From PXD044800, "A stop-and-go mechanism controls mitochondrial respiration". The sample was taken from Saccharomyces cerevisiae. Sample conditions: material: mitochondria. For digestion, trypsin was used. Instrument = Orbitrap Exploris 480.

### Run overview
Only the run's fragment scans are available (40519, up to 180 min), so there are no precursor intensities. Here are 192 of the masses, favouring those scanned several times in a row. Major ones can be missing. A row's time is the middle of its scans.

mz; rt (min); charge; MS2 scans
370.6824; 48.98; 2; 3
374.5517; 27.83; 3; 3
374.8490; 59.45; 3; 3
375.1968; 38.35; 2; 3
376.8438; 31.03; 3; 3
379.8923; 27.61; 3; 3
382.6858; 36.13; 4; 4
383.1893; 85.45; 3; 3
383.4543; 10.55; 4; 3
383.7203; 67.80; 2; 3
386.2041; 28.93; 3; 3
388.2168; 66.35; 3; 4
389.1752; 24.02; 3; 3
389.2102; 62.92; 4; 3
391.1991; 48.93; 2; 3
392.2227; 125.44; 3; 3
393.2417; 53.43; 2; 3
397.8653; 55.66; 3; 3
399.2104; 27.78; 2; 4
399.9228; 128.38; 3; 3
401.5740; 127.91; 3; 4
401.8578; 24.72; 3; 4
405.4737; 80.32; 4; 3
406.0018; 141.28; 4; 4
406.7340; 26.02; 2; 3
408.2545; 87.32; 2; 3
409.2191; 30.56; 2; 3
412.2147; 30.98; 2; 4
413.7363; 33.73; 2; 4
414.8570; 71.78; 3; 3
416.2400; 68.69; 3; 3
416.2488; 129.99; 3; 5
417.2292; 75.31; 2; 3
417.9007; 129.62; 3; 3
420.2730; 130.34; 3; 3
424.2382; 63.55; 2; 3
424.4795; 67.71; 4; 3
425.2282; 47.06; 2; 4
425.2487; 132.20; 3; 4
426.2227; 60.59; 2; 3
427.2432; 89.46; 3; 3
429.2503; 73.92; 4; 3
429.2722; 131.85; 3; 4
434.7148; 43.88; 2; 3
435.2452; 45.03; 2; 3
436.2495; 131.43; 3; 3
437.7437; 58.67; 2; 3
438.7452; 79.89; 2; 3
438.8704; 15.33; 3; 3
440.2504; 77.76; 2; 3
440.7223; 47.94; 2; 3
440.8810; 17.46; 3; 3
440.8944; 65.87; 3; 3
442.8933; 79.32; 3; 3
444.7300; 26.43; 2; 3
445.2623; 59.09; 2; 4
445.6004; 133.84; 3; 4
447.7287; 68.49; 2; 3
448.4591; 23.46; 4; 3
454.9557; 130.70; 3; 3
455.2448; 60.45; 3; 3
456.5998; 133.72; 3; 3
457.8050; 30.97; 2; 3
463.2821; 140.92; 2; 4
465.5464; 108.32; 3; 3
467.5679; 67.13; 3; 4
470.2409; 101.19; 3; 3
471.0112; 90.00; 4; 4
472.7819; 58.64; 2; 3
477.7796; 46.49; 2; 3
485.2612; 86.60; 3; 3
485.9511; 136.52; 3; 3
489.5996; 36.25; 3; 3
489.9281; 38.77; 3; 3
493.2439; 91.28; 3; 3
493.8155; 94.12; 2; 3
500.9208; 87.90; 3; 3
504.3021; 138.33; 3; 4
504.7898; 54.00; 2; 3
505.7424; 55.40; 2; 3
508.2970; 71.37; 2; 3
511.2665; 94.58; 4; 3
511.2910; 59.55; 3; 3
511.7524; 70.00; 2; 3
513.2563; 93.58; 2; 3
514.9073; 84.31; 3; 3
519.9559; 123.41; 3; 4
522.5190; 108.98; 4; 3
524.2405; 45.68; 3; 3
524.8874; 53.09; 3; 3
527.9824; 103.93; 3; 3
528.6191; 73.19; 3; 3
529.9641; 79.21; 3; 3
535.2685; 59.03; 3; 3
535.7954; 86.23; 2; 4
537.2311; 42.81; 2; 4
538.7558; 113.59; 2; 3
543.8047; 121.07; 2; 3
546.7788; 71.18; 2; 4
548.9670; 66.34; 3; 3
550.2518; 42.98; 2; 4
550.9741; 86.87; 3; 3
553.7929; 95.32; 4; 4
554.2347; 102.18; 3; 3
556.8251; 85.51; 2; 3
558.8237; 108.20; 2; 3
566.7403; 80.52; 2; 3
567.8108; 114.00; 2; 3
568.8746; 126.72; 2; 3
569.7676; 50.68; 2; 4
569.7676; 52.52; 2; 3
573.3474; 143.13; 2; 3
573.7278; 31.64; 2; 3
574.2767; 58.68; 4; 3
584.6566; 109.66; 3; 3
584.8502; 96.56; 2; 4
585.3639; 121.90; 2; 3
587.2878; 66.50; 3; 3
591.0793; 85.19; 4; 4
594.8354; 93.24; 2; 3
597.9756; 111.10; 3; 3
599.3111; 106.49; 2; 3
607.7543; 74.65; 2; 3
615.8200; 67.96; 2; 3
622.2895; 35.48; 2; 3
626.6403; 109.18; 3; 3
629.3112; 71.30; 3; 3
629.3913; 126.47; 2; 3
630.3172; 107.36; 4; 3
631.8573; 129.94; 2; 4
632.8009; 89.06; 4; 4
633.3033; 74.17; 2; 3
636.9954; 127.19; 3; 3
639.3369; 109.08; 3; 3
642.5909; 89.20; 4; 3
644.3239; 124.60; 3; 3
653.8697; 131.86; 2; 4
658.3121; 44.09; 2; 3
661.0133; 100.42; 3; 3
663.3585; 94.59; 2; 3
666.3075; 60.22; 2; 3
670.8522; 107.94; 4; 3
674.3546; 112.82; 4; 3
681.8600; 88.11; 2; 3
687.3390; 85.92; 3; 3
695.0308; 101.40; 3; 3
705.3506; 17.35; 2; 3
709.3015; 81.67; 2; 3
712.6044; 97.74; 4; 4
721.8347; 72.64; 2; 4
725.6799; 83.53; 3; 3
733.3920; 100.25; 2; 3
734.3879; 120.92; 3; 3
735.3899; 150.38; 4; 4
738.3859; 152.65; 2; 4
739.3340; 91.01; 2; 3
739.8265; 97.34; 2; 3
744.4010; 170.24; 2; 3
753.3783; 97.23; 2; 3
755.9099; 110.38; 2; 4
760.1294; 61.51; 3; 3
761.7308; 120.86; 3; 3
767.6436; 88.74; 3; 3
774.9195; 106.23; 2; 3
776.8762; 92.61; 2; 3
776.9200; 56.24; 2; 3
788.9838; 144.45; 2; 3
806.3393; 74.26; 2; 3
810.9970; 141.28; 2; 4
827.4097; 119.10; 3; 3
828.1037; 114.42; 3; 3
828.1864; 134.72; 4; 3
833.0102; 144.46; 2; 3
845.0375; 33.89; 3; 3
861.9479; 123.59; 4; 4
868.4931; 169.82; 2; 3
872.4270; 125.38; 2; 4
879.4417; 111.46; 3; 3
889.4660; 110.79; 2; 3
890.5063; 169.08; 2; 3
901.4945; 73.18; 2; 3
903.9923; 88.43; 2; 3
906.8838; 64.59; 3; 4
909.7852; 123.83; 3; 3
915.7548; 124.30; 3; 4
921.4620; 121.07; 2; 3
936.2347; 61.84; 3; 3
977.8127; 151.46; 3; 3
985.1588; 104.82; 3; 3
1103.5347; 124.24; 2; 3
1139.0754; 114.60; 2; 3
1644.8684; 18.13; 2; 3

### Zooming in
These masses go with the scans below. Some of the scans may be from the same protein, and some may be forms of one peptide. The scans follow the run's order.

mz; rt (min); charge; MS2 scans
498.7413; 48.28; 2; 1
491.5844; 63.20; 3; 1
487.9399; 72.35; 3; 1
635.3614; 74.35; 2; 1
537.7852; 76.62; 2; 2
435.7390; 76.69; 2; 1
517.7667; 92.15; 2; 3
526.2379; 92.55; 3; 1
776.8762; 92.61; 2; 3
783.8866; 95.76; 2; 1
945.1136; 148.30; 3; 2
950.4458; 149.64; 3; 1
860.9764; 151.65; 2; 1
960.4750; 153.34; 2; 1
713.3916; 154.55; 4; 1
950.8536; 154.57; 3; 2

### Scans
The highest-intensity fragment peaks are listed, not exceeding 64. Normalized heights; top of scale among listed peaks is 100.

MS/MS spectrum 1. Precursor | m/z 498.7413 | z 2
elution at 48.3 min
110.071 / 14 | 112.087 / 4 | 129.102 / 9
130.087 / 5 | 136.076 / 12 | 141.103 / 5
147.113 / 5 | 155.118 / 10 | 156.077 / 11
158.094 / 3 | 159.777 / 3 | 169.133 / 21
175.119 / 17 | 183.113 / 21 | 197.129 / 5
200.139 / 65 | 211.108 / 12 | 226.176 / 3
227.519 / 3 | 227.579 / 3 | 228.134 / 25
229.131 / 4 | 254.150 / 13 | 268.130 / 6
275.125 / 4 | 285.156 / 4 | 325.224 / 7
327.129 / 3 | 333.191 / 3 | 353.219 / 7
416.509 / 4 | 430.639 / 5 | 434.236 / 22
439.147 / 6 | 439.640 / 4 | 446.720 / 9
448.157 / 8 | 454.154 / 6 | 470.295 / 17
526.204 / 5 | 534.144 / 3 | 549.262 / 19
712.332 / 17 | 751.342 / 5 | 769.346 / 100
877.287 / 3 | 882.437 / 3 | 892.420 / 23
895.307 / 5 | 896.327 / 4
Best match: NLGYDTASR 0.99
Peak assignments: {"112.09": "imm R-NH3", "136.08": "imm Y", "158.09": "y_1-NH3", "175.12": "y_1", "200.14": "a_2", "211.11": "b_2-NH3", "228.13": "b_2", "268.13": "b_3-NH3", "285.16": "b_3", "333.19": "y_3", "434.24": "y_4", "549.26": "y_5", "712.33": "y_6", "751.34": "y_7-H2O", "769.35": "y_7", "882.44": "y_8"}

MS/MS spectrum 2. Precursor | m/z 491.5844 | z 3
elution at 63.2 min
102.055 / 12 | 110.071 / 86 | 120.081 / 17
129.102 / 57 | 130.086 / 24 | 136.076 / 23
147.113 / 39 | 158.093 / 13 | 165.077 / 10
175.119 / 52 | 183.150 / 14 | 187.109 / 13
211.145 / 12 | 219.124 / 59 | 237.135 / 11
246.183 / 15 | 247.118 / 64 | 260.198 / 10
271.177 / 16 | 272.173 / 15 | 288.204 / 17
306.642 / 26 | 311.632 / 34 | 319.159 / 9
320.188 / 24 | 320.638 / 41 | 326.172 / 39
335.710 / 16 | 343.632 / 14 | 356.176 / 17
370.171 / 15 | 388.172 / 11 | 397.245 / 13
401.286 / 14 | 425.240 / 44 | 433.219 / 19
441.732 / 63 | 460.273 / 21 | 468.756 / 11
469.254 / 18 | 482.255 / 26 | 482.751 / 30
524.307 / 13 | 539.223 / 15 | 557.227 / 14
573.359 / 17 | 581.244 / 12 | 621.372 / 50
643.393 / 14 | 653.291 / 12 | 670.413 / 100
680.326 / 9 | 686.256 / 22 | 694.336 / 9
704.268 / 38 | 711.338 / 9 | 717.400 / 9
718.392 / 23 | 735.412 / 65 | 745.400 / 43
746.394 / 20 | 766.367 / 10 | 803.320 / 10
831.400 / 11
Best match: GSTHSSM[Oxidation]VPIDVVK 0.99
Peak assignments: {"110.07": "imm H", "129.10": "y_1-H2O", "130.09": "y_1-NH3", "147.11": "y_1", "246.18": "y_2", "326.17": "int PID", "335.71": "y_6++", "343.63": "b_7-H2O++", "425.24": "int VPID", "460.27": "y_4", "524.31": "int PIDVV", "539.22": "b_6-H2O", "557.23": "b_6", "573.36": "y_5", "670.41": "y_6", "686.26": "b_7-H2O", "704.27": "b_7", "803.32": "b_8"}

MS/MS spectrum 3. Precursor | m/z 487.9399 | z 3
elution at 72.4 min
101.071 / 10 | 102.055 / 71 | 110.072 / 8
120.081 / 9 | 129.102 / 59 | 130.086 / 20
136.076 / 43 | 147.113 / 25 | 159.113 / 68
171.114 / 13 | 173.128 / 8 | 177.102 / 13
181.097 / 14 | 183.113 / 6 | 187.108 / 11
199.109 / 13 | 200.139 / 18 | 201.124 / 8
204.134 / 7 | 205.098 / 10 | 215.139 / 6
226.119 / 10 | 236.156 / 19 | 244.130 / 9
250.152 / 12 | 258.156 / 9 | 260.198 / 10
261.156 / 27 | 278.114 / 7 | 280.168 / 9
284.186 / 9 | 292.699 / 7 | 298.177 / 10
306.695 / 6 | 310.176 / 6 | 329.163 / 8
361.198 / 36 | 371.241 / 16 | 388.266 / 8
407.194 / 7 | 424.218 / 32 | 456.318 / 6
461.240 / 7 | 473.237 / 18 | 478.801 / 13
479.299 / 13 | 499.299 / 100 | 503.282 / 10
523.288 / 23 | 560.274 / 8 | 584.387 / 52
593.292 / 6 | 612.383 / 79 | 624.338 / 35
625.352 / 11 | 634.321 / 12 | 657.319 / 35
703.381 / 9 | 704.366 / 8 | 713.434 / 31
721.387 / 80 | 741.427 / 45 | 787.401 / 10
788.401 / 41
Best match: TRIQLEPTVYNK 0.99
Peak assignments: {"101.07": "imm Q", "102.06": "imm E", "129.10": "y_1-H2O", "130.09": "y_1-NH3", "136.08": "imm Y", "147.11": "y_1", "171.11": "int PT-CO", "173.13": "int TV-CO", "181.10": "int PT-H2O", "183.11": "int TV-H2O", "199.11": "int PT", "201.12": "int TV", "244.13": "y_2-NH3", "250.15": "b_4++", "258.16": "b_2", "261.16": "y_2", "278.11": "int YN", "280.17": "int PTV-H2O", "298.18": "int PTV", "306.70": "b_5++", "361.20": "y_6++", "371.24": "b_3", "407.19": "y_3-NH3", "424.22": "y_3", "461.24": "int PTVY", "499.30": "b_4", "523.29": "y_4", "584.39": "a_5", "612.38": "b_5", "624.34": "y_5", "703.38": "y_6-H2O", "704.37": "y_6-NH3", "713.43": "a_6", "721.39": "y_6", "741.43": "b_6"}

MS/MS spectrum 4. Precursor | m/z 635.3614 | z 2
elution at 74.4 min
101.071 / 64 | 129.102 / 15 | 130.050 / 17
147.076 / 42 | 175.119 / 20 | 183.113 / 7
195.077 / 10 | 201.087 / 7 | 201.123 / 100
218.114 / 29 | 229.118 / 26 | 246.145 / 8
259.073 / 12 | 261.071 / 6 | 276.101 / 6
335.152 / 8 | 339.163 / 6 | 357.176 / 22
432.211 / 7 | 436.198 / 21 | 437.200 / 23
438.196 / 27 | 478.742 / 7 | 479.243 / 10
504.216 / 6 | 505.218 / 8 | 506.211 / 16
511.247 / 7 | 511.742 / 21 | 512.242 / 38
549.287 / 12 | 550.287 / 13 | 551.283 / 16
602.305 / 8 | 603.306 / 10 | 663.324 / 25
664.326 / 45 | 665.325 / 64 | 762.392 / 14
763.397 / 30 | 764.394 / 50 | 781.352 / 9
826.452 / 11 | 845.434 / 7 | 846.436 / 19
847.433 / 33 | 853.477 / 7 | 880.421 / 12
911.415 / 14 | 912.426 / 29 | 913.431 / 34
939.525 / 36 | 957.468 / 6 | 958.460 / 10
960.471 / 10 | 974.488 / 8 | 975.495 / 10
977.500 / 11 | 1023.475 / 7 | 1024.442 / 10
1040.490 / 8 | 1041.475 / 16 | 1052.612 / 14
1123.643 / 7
Best match: KAPGQSTVGLLAQ 0.85
Peak assignments: {"101.07": "imm Q", "130.05": "y_1-NH3", "147.08": "y_1", "183.11": "b_2-NH3", "201.09": "y_2-NH3", "218.11": "y_2", "939.53": "b_10", "1052.61": "b_11", "1123.64": "b_12"}

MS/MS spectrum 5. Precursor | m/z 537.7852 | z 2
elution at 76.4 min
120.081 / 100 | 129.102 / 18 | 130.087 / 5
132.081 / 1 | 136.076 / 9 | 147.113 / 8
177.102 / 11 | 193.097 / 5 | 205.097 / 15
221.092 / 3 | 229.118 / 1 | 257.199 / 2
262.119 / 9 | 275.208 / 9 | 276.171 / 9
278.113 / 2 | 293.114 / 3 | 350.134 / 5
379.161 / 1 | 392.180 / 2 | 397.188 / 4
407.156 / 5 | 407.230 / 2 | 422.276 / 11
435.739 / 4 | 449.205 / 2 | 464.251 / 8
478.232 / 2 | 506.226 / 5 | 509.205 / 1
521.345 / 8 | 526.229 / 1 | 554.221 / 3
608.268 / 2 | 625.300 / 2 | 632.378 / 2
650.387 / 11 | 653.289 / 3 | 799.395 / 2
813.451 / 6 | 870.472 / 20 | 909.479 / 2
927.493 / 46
Best match: FGGYEVFKK 0.99
Peak assignments: {"120.08": "imm F", "129.10": "y_1-H2O", "130.09": "y_1-NH3", "136.08": "imm Y", "147.11": "y_1", "177.10": "a_2", "193.10": "int GY-CO", "205.10": "b_2", "221.09": "int GY", "229.12": "int EV", "257.20": "y_2-H2O", "262.12": "b_3", "275.21": "y_2", "276.17": "int FK", "278.11": "int GGY", "293.11": "int YE", "350.13": "int GYE", "392.18": "int YEV", "407.16": "int GGYE", "407.23": "y_6++", "422.28": "y_3", "435.74": "y_7++", "449.21": "int GYEV", "464.25": "y_8++", "521.35": "y_4", "526.23": "a_5", "554.22": "b_5", "625.30": "a_6", "632.38": "y_5-H2O", "650.39": "y_5", "653.29": "b_6", "813.45": "y_6", "870.47": "y_7", "909.48": "y_8-H2O", "927.49": "y_8"}

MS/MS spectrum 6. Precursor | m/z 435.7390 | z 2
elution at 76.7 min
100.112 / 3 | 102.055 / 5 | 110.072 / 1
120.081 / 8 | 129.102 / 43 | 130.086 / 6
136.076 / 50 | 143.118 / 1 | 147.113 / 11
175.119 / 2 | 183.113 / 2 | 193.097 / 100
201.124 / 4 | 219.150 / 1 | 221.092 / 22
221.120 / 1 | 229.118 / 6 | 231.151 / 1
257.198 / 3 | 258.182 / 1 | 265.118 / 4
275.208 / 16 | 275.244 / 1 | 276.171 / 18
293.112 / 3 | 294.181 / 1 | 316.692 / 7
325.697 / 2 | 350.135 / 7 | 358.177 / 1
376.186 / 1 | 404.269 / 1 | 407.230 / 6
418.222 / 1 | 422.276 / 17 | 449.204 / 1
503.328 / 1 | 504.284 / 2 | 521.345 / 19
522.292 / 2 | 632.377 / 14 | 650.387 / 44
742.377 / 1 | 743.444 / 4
Relative to scan 5, this peptide measures about 204.09 Da lighter. Recurring here: scan 5's y_1, y_2, y_3, y_4, y_5 and y_6++. Shifted by that mass: scan 5's b_5 to 350.14 (b_3 here), b_6 to 449.20 (b_4 here).
Best match: GYEVFKK 0.99
Peak assignments: {"102.06": "imm E", "120.08": "imm F", "129.10": "y_1-H2O", "130.09": "y_1-NH3", "136.08": "imm Y", "147.11": "y_1", "193.10": "a_2", "201.12": "int EV-CO", "221.09": "b_2", "229.12": "int EV", "257.20": "y_2-H2O", "258.18": "y_2-NH3", "265.12": "int YE-CO", "275.21": "y_2", "276.17": "int FK", "293.11": "int YE", "316.69": "y_5-H2O++", "325.70": "y_5++", "350.14": "b_3", "358.18": "int EVF-H2O", "376.19": "int EVF", "404.27": "y_3-H2O", "407.23": "y_6++", "422.28": "y_3", "449.20": "b_4", "504.28": "int EVFK", "521.35": "y_4", "632.38": "y_5-H2O", "650.39": "y_5"}

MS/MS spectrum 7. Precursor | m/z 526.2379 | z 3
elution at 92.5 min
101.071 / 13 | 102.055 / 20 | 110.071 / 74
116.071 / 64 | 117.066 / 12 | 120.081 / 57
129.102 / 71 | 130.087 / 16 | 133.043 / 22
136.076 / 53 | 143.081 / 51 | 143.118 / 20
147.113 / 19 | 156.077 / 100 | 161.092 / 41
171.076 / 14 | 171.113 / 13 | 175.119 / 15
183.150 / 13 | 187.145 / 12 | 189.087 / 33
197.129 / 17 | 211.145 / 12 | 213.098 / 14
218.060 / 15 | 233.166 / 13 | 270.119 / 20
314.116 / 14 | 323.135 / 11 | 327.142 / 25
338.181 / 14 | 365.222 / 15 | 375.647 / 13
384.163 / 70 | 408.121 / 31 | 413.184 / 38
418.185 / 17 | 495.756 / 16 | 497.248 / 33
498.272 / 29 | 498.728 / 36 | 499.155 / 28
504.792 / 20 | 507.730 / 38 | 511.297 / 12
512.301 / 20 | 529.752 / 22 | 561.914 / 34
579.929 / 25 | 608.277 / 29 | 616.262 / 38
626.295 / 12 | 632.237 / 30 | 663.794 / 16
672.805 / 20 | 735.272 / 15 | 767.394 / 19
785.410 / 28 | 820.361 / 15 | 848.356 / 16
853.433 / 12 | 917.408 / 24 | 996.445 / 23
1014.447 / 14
Best match: STLGC[Carbamidomethyl]PPTIEIGGGGH with an aluminium ion in place of three protons (+23.958 Da); the site is not settled 0.90
Peak assignments: {"110.07": "imm H", "133.04": "imm C(cam)", "156.08": "y_1", "161.09": "a_2", "171.08": "b_2-H2O", "189.09": "b_2", "213.10": "y_2", "270.12": "y_3", "327.14": "y_4", "384.16": "y_5", "497.25": "y_6", "529.75": "y_11++", "632.24": "y_7-H2O"}

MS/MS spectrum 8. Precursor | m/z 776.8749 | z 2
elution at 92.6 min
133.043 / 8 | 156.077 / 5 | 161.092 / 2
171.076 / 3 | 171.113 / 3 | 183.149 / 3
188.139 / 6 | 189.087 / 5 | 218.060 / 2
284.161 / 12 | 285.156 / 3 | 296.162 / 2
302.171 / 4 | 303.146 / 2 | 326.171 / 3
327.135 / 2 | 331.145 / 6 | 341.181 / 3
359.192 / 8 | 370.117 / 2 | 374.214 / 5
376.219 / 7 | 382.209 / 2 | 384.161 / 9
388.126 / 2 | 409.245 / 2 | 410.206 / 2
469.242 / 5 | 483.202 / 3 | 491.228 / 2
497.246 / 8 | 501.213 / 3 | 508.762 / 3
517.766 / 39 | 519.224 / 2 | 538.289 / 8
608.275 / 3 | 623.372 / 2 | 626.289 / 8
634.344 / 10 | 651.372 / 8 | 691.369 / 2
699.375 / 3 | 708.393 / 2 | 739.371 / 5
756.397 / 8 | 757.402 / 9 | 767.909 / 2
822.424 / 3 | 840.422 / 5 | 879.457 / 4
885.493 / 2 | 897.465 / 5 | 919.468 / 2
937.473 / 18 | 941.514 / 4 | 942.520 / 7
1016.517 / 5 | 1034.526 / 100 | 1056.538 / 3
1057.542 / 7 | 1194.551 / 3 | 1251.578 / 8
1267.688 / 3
Against scan 7, the neutral mass is about 23.96 Da lighter. The peaks in common include that scan's b_2, y_1, y_5 and y_6. Moved by the same mass, divided by the ion's charge: that scan's y_11++ to 517.77.
Best match: STLGC[Carbamidomethyl]PPTIEIGGGGH 0.99
Peak assignments: {"133.04": "imm C(cam)", "156.08": "y_1", "161.09": "a_2", "171.08": "b_2-H2O", "171.11": "int LG", "189.09": "b_2", "218.06": "int GC[Carbamidomethyl]", "284.16": "b_3-H2O", "285.16": "int IGGG", "296.16": "int PPT", "302.17": "b_3", "331.15": "int LGC[Carbamidomethyl]", "341.18": "b_4-H2O", "359.19": "b_4", "384.16": "y_5", "409.25": "int PPTI", "469.24": "y_10++", "491.23": "a_5", "497.25": "y_6", "501.21": "b_5-H2O", "508.76": "y_11-H2O++", "517.77": "y_11++", "519.22": "b_5", "538.29": "int PPTIE", "608.28": "y_7-H2O", "626.29": "y_7", "651.37": "int PPTIEI", "739.37": "y_8", "840.42": "y_9", "919.47": "y_10-H2O", "937.47": "y_10", "1016.52": "y_11-H2O", "1034.53": "y_11", "1194.55": "y_12", "1251.58": "y_13"}

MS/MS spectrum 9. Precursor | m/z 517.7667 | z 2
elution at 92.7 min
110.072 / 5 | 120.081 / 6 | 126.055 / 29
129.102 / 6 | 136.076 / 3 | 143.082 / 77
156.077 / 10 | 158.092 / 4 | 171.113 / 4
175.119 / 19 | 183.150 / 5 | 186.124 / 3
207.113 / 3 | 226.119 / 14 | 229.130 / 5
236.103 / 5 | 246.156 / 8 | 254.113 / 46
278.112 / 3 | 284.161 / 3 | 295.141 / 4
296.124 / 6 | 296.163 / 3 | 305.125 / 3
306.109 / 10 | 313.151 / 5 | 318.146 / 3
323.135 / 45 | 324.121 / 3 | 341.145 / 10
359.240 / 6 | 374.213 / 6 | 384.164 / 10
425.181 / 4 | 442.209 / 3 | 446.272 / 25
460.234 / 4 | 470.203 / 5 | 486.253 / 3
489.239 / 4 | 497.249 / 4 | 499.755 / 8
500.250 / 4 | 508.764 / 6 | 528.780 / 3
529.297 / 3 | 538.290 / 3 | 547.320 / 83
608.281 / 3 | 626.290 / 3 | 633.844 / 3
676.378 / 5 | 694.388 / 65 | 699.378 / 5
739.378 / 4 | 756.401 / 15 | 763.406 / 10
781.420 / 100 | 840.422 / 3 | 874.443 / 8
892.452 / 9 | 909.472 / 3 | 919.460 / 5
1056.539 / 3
Compared with scan 8, the neutral mass is about 518.22 Da lighter. The peaks in common include that scan's y_1, y_5, y_6, y_7, y_8 and y_9.
Best match: PPTIEIGGGGH 0.85
Peak assignments: {"110.07": "imm H", "156.08": "y_1", "296.16": "b_3", "384.16": "y_5", "460.23": "y_10-H2O++", "497.25": "y_6", "508.76": "prec-H2O++", "538.29": "b_5", "608.28": "y_7-H2O", "626.29": "y_7", "739.38": "y_8", "840.42": "y_9", "919.46": "y_10-H2O"}

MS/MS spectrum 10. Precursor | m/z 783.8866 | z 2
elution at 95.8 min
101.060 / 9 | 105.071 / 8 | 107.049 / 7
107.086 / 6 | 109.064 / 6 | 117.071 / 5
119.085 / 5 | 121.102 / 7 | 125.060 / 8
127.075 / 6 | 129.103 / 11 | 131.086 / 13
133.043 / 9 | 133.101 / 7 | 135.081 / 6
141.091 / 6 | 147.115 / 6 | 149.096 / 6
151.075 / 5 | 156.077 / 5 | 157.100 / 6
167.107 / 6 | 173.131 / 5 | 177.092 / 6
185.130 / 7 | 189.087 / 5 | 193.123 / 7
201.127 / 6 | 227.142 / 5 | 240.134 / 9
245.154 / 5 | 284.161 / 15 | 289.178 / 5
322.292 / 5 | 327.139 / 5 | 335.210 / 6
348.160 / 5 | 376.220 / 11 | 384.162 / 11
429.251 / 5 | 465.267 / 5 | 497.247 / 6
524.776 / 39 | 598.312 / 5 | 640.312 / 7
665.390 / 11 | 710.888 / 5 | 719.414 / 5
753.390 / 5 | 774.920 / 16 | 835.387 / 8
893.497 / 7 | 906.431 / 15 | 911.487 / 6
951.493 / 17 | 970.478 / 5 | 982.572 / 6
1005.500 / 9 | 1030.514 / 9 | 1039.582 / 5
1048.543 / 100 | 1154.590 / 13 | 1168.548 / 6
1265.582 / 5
Relative to scan 8, this peptide measures about 14.02 Da heavier. Shared peaks include that scan's b_2, y_1, y_5 and y_6. Moved by the same mass, divided by the ion's charge: scan 8's y_7 to 640.31, y_8 to 753.39, y_10 to 951.49, y_11 to 1048.54, y_11++ to 524.78.
Best match: STLGC[Carbamidomethyl]PPTIE[Methyl]IGGGGH 0.90
Peak assignments: {"133.04": "imm C(cam)", "156.08": "y_1", "189.09": "b_2", "284.16": "b_3-H2O", "327.14": "y_4", "384.16": "y_5", "497.25": "y_6", "524.78": "y_11++", "640.31": "y_7", "665.39": "int PPTIE[Methyl]I", "753.39": "y_8", "951.49": "y_10", "1048.54": "y_11"}

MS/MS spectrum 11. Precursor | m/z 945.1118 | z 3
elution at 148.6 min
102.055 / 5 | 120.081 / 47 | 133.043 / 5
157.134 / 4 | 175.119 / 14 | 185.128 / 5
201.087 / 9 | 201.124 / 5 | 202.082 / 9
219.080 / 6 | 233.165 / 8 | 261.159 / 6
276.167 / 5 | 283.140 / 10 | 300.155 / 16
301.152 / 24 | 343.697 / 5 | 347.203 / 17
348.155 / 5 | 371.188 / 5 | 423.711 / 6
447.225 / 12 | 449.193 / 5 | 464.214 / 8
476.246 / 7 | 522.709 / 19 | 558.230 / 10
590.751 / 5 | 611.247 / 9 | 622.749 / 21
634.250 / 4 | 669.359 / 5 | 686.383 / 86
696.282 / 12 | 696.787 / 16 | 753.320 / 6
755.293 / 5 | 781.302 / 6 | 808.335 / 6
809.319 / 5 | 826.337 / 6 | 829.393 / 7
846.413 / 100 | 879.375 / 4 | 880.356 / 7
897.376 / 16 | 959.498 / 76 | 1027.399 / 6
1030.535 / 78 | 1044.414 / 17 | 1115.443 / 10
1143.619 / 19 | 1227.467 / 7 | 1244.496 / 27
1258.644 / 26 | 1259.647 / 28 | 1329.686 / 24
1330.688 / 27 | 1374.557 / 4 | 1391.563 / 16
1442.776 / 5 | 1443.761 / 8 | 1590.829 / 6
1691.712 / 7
Best match: NSVYM[Oxidation]GSAAM[Oxidation]AEFLADIALC[Carbamidomethyl]PLEATR 0.99
Peak assignments: {"102.06": "imm E", "120.08": "imm F", "133.04": "imm C(cam)", "157.13": "int LA-CO", "175.12": "y_1", "185.13": "int LA", "201.09": "int AE", "202.08": "b_2", "219.08": "int AM[Oxidation]", "233.17": "int FL-CO", "261.16": "int FL", "276.17": "y_2", "283.14": "b_3-H2O", "300.16": "int LAD", "301.15": "b_3", "343.70": "y_6++", "347.20": "y_3", "348.16": "int AEF", "423.71": "y_7++", "447.23": "int FLAD", "464.21": "b_4", "476.25": "y_4", "611.25": "b_5", "669.36": "y_6-NH3", "686.38": "y_6", "808.34": "b_8-H2O", "809.32": "b_8-NH3", "826.34": "b_8", "829.39": "y_7-NH3", "846.41": "y_7", "879.38": "b_9-H2O", "880.36": "b_9-NH3", "897.38": "b_9", "959.50": "y_8", "1030.54": "y_9", "1044.41": "b_10", "1115.44": "b_11", "1143.62": "y_10", "1227.47": "b_12-NH3", "1244.50": "b_12", "1258.64": "y_11", "1259.65": "y_11 13C", "1329.69": "y_12", "1330.69": "y_12 13C", "1391.56": "b_13", "1442.78": "y_13"}

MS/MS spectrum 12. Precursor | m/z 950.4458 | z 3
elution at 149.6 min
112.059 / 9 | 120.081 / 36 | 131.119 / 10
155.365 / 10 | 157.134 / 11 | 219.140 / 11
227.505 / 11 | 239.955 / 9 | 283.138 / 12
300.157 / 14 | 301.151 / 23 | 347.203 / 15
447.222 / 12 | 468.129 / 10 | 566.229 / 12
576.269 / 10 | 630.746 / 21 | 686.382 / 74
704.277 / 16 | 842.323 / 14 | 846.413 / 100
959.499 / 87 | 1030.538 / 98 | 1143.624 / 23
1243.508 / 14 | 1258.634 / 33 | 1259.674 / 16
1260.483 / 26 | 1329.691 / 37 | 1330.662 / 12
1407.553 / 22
Best match: NSVYM[Dioxidation]GSAAM[Oxidation]AEFLADIALC[Carbamidomethyl]PLEATR 0.35
Peak assignments: {"120.08": "imm F", "283.14": "b_3-H2O", "300.16": "int LAD", "301.15": "b_3", "347.20": "y_3", "447.22": "int FLAD", "686.38": "y_6", "842.32": "b_8", "846.41": "y_7", "959.50": "y_8", "1030.54": "y_9", "1143.62": "y_10", "1258.63": "y_11", "1260.48": "b_12", "1329.69": "y_12", "1407.55": "b_13"}

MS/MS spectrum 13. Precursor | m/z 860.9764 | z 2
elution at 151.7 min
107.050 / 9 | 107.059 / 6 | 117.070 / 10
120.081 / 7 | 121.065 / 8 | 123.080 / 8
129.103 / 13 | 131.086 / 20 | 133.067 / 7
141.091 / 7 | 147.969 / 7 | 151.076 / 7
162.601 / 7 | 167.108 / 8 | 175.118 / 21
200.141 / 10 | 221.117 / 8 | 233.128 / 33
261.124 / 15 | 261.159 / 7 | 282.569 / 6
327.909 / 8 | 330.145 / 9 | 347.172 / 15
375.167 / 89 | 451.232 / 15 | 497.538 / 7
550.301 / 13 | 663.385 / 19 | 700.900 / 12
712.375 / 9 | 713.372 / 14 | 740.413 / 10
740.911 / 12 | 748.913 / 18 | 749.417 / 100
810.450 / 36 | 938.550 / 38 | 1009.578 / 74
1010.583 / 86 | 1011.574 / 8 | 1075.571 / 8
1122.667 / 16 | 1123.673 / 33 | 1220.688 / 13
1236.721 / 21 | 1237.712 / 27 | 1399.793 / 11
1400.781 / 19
Best match: [Gln->pyro-Glu]-QIPYNIAKFLVFER 0.99
Peak assignments: {"120.08": "imm F", "175.12": "y_1", "375.17": "int PYN", "451.23": "y_3", "550.30": "y_4", "663.39": "y_5", "712.38": "b_6", "740.41": "y_12-NH3++", "740.91": "y_12-NH3++ 13C", "748.91": "y_12++", "810.45": "y_6", "938.55": "y_7", "1009.58": "y_8", "1010.58": "y_8 13C", "1122.67": "y_9", "1236.72": "y_10", "1399.79": "y_11", "1400.78": "b_12-NH3"}

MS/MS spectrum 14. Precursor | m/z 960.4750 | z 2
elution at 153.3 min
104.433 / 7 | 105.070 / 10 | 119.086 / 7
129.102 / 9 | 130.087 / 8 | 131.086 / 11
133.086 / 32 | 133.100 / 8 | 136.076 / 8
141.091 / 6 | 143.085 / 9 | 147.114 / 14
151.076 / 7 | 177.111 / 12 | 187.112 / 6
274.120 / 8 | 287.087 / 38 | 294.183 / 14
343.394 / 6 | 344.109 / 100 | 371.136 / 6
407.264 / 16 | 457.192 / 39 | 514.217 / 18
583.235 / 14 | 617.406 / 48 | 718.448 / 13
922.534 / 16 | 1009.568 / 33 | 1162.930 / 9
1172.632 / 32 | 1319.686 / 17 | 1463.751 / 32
Best match: [Formyl]-EEGIGSFYSGFTPILFK 0.90
Peak assignments: {"129.10": "y_1-H2O", "130.09": "y_1-NH3", "136.08": "imm Y", "147.11": "y_1", "287.09": "b_2", "294.18": "y_2", "344.11": "b_3", "407.26": "y_3", "457.19": "b_4", "514.22": "b_5", "583.24": "b_6-H2O", "617.41": "y_5", "718.45": "y_6", "922.53": "y_8", "1009.57": "y_9", "1172.63": "y_10", "1319.69": "y_11", "1463.75": "y_13"}

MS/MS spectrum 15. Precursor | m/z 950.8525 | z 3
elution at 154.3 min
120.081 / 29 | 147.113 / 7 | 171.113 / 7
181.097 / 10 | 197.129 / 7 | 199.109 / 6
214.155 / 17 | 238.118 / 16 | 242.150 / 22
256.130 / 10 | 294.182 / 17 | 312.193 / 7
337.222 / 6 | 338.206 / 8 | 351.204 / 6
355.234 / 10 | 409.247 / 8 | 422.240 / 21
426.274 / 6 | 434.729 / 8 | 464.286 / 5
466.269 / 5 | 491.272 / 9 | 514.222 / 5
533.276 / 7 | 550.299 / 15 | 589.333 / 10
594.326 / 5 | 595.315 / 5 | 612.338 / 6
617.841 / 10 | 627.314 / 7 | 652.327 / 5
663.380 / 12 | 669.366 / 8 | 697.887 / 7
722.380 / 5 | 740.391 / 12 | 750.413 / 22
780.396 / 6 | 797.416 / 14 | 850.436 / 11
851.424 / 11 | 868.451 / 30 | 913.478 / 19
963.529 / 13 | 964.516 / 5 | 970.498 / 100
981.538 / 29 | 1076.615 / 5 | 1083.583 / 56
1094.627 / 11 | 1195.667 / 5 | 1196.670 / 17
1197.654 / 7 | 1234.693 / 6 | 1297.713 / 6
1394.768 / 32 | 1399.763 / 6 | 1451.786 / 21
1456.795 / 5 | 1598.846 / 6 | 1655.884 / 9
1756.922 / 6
Best match: QIIAGEGAGALLTGFGPTLLGYSIQGAFK 0.99
Peak assignments: {"120.08": "imm F", "147.11": "y_1", "171.11": "int LG", "181.10": "int PT-H2O", "199.11": "int PT", "214.16": "a_2", "238.12": "int GPT-H2O", "242.15": "b_2", "256.13": "int GPT", "294.18": "y_2", "312.19": "int PTL", "337.22": "b_3-H2O", "338.21": "b_3-NH3", "355.23": "b_3", "409.25": "b_4-NH3", "422.24": "y_4", "426.27": "b_4", "466.27": "b_5-NH3", "533.28": "y_5-NH3", "550.30": "y_5", "594.33": "b_6-H2O", "595.32": "b_6-NH3", "612.34": "b_6", "652.33": "b_7-NH3", "663.38": "y_6", "669.37": "b_7", "697.89": "y_13++", "722.38": "b_8-H2O", "740.39": "b_8", "750.41": "y_7", "780.40": "b_9-NH3", "797.42": "b_9", "850.44": "b_10-H2O", "851.42": "b_10-NH3", "868.45": "b_10", "913.48": "y_8", "963.53": "b_11-H2O", "964.52": "b_11-NH3", "970.50": "y_9", "981.54": "b_11", "1076.62": "b_12-H2O", "1083.58": "y_10", "1094.63": "b_12", "1195.67": "b_13", "1196.67": "y_11", "1234.69": "b_14-H2O", "1297.71": "y_12", "1394.77": "y_13", "1399.76": "b_15", "1451.79": "y_14", "1456.80": "b_16", "1598.85": "y_15", "1655.88": "y_16", "1756.92": "y_17"}

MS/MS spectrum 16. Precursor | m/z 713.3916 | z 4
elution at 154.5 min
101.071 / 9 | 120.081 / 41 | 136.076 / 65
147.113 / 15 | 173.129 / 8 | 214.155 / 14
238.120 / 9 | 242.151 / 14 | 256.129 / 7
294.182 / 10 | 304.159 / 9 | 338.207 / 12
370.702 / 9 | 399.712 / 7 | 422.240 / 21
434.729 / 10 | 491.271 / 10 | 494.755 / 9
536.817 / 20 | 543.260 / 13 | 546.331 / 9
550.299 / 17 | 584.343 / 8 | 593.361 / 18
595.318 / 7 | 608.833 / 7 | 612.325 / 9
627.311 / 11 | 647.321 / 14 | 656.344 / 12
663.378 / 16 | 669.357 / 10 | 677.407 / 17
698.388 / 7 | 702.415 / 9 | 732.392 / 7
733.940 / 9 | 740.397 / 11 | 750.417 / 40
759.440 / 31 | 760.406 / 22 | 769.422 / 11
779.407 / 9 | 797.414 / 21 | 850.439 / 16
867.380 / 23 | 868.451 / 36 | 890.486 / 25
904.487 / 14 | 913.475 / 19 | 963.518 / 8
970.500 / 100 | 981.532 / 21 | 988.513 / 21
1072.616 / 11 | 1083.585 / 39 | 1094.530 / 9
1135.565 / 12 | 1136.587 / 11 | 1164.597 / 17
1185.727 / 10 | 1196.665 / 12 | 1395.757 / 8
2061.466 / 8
The same neutral mass as scan 15, at another charge and at about the same time. The peaks in common include that scan's y_4, y_5, y_6, y_7, y_8, y_9, y_10 and y_11.
Best match: QIIAGEGAGALLTGFGPTLLGYSIQGAFK 0.99
Peak assignments: {"101.07": "a_1", "120.08": "imm F", "136.08": "imm Y", "147.11": "y_1", "214.16": "a_2", "238.12": "int GPT-H2O", "242.15": "b_2", "256.13": "int GPT", "294.18": "y_2", "338.21": "b_3-NH3", "422.24": "y_4", "550.30": "y_5", "595.32": "b_6-NH3", "663.38": "y_6", "669.36": "b_7", "732.39": "y_7-H2O", "740.40": "b_8", "750.42": "y_7", "769.42": "a_9", "779.41": "b_9-H2O", "797.41": "b_9", "850.44": "b_10-H2O", "868.45": "b_10", "913.48": "y_8", "963.52": "b_11-H2O", "970.50": "y_9", "981.53": "b_11", "1083.59": "y_10", "1196.67": "y_11"}

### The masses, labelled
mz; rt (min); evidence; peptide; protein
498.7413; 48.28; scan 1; NLGYDTASR; MIR1
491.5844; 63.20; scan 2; GSTHSSM[Oxidation]VPIDVVK; MIR1
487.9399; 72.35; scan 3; TRIQLEPTVYNK; MIR1
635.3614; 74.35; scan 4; KAPGQSTVGLLAQ; MIR1
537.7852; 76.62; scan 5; FGGYEVFKK; MIR1
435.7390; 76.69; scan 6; GYEVFKK; MIR1
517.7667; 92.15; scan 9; PPTIEIGGGGH; MIR1
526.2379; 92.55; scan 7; STLGC[Carbamidomethyl]PPTIEIGGGGH with an aluminium ion in place of three protons (+23.958 Da); the site is not settled; MIR1
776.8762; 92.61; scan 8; STLGC[Carbamidomethyl]PPTIEIGGGGH; MIR1
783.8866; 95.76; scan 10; STLGC[Carbamidomethyl]PPTIE[Methyl]IGGGGH; MIR1
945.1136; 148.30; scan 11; NSVYM[Oxidation]GSAAM[Oxidation]AEFLADIALC[Carbamidomethyl]PLEATR; MIR1
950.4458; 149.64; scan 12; NSVYM[Dioxidation]GSAAM[Oxidation]AEFLADIALC[Carbamidomethyl]PLEATR (only a guess); MIR1, if the peptide is right
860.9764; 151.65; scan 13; [Gln->pyro-Glu]-QIPYNIAKFLVFER; MIR1
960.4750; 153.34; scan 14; [Formyl]-EEGIGSFYSGFTPILFK; MIR1
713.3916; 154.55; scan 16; QIIAGEGAGALLTGFGPTLLGYSIQGAFK; MIR1
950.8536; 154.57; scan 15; QIIAGEGAGALLTGFGPTLLGYSIQGAFK; MIR1

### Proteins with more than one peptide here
- Scans 1, 2, 3, 4, 5, 6, 7, 8, 9, 10, 11, 13, 14, 15 and 16: 12 peptides of Mitochondrial phosphate carrier protein (MIR1, P23641). These scans cover residues 29-54, 62-99, 104-112, 115-140, 163-193, 247-259 and 296-311 of its 311 residues. Scan 12 may belong here too.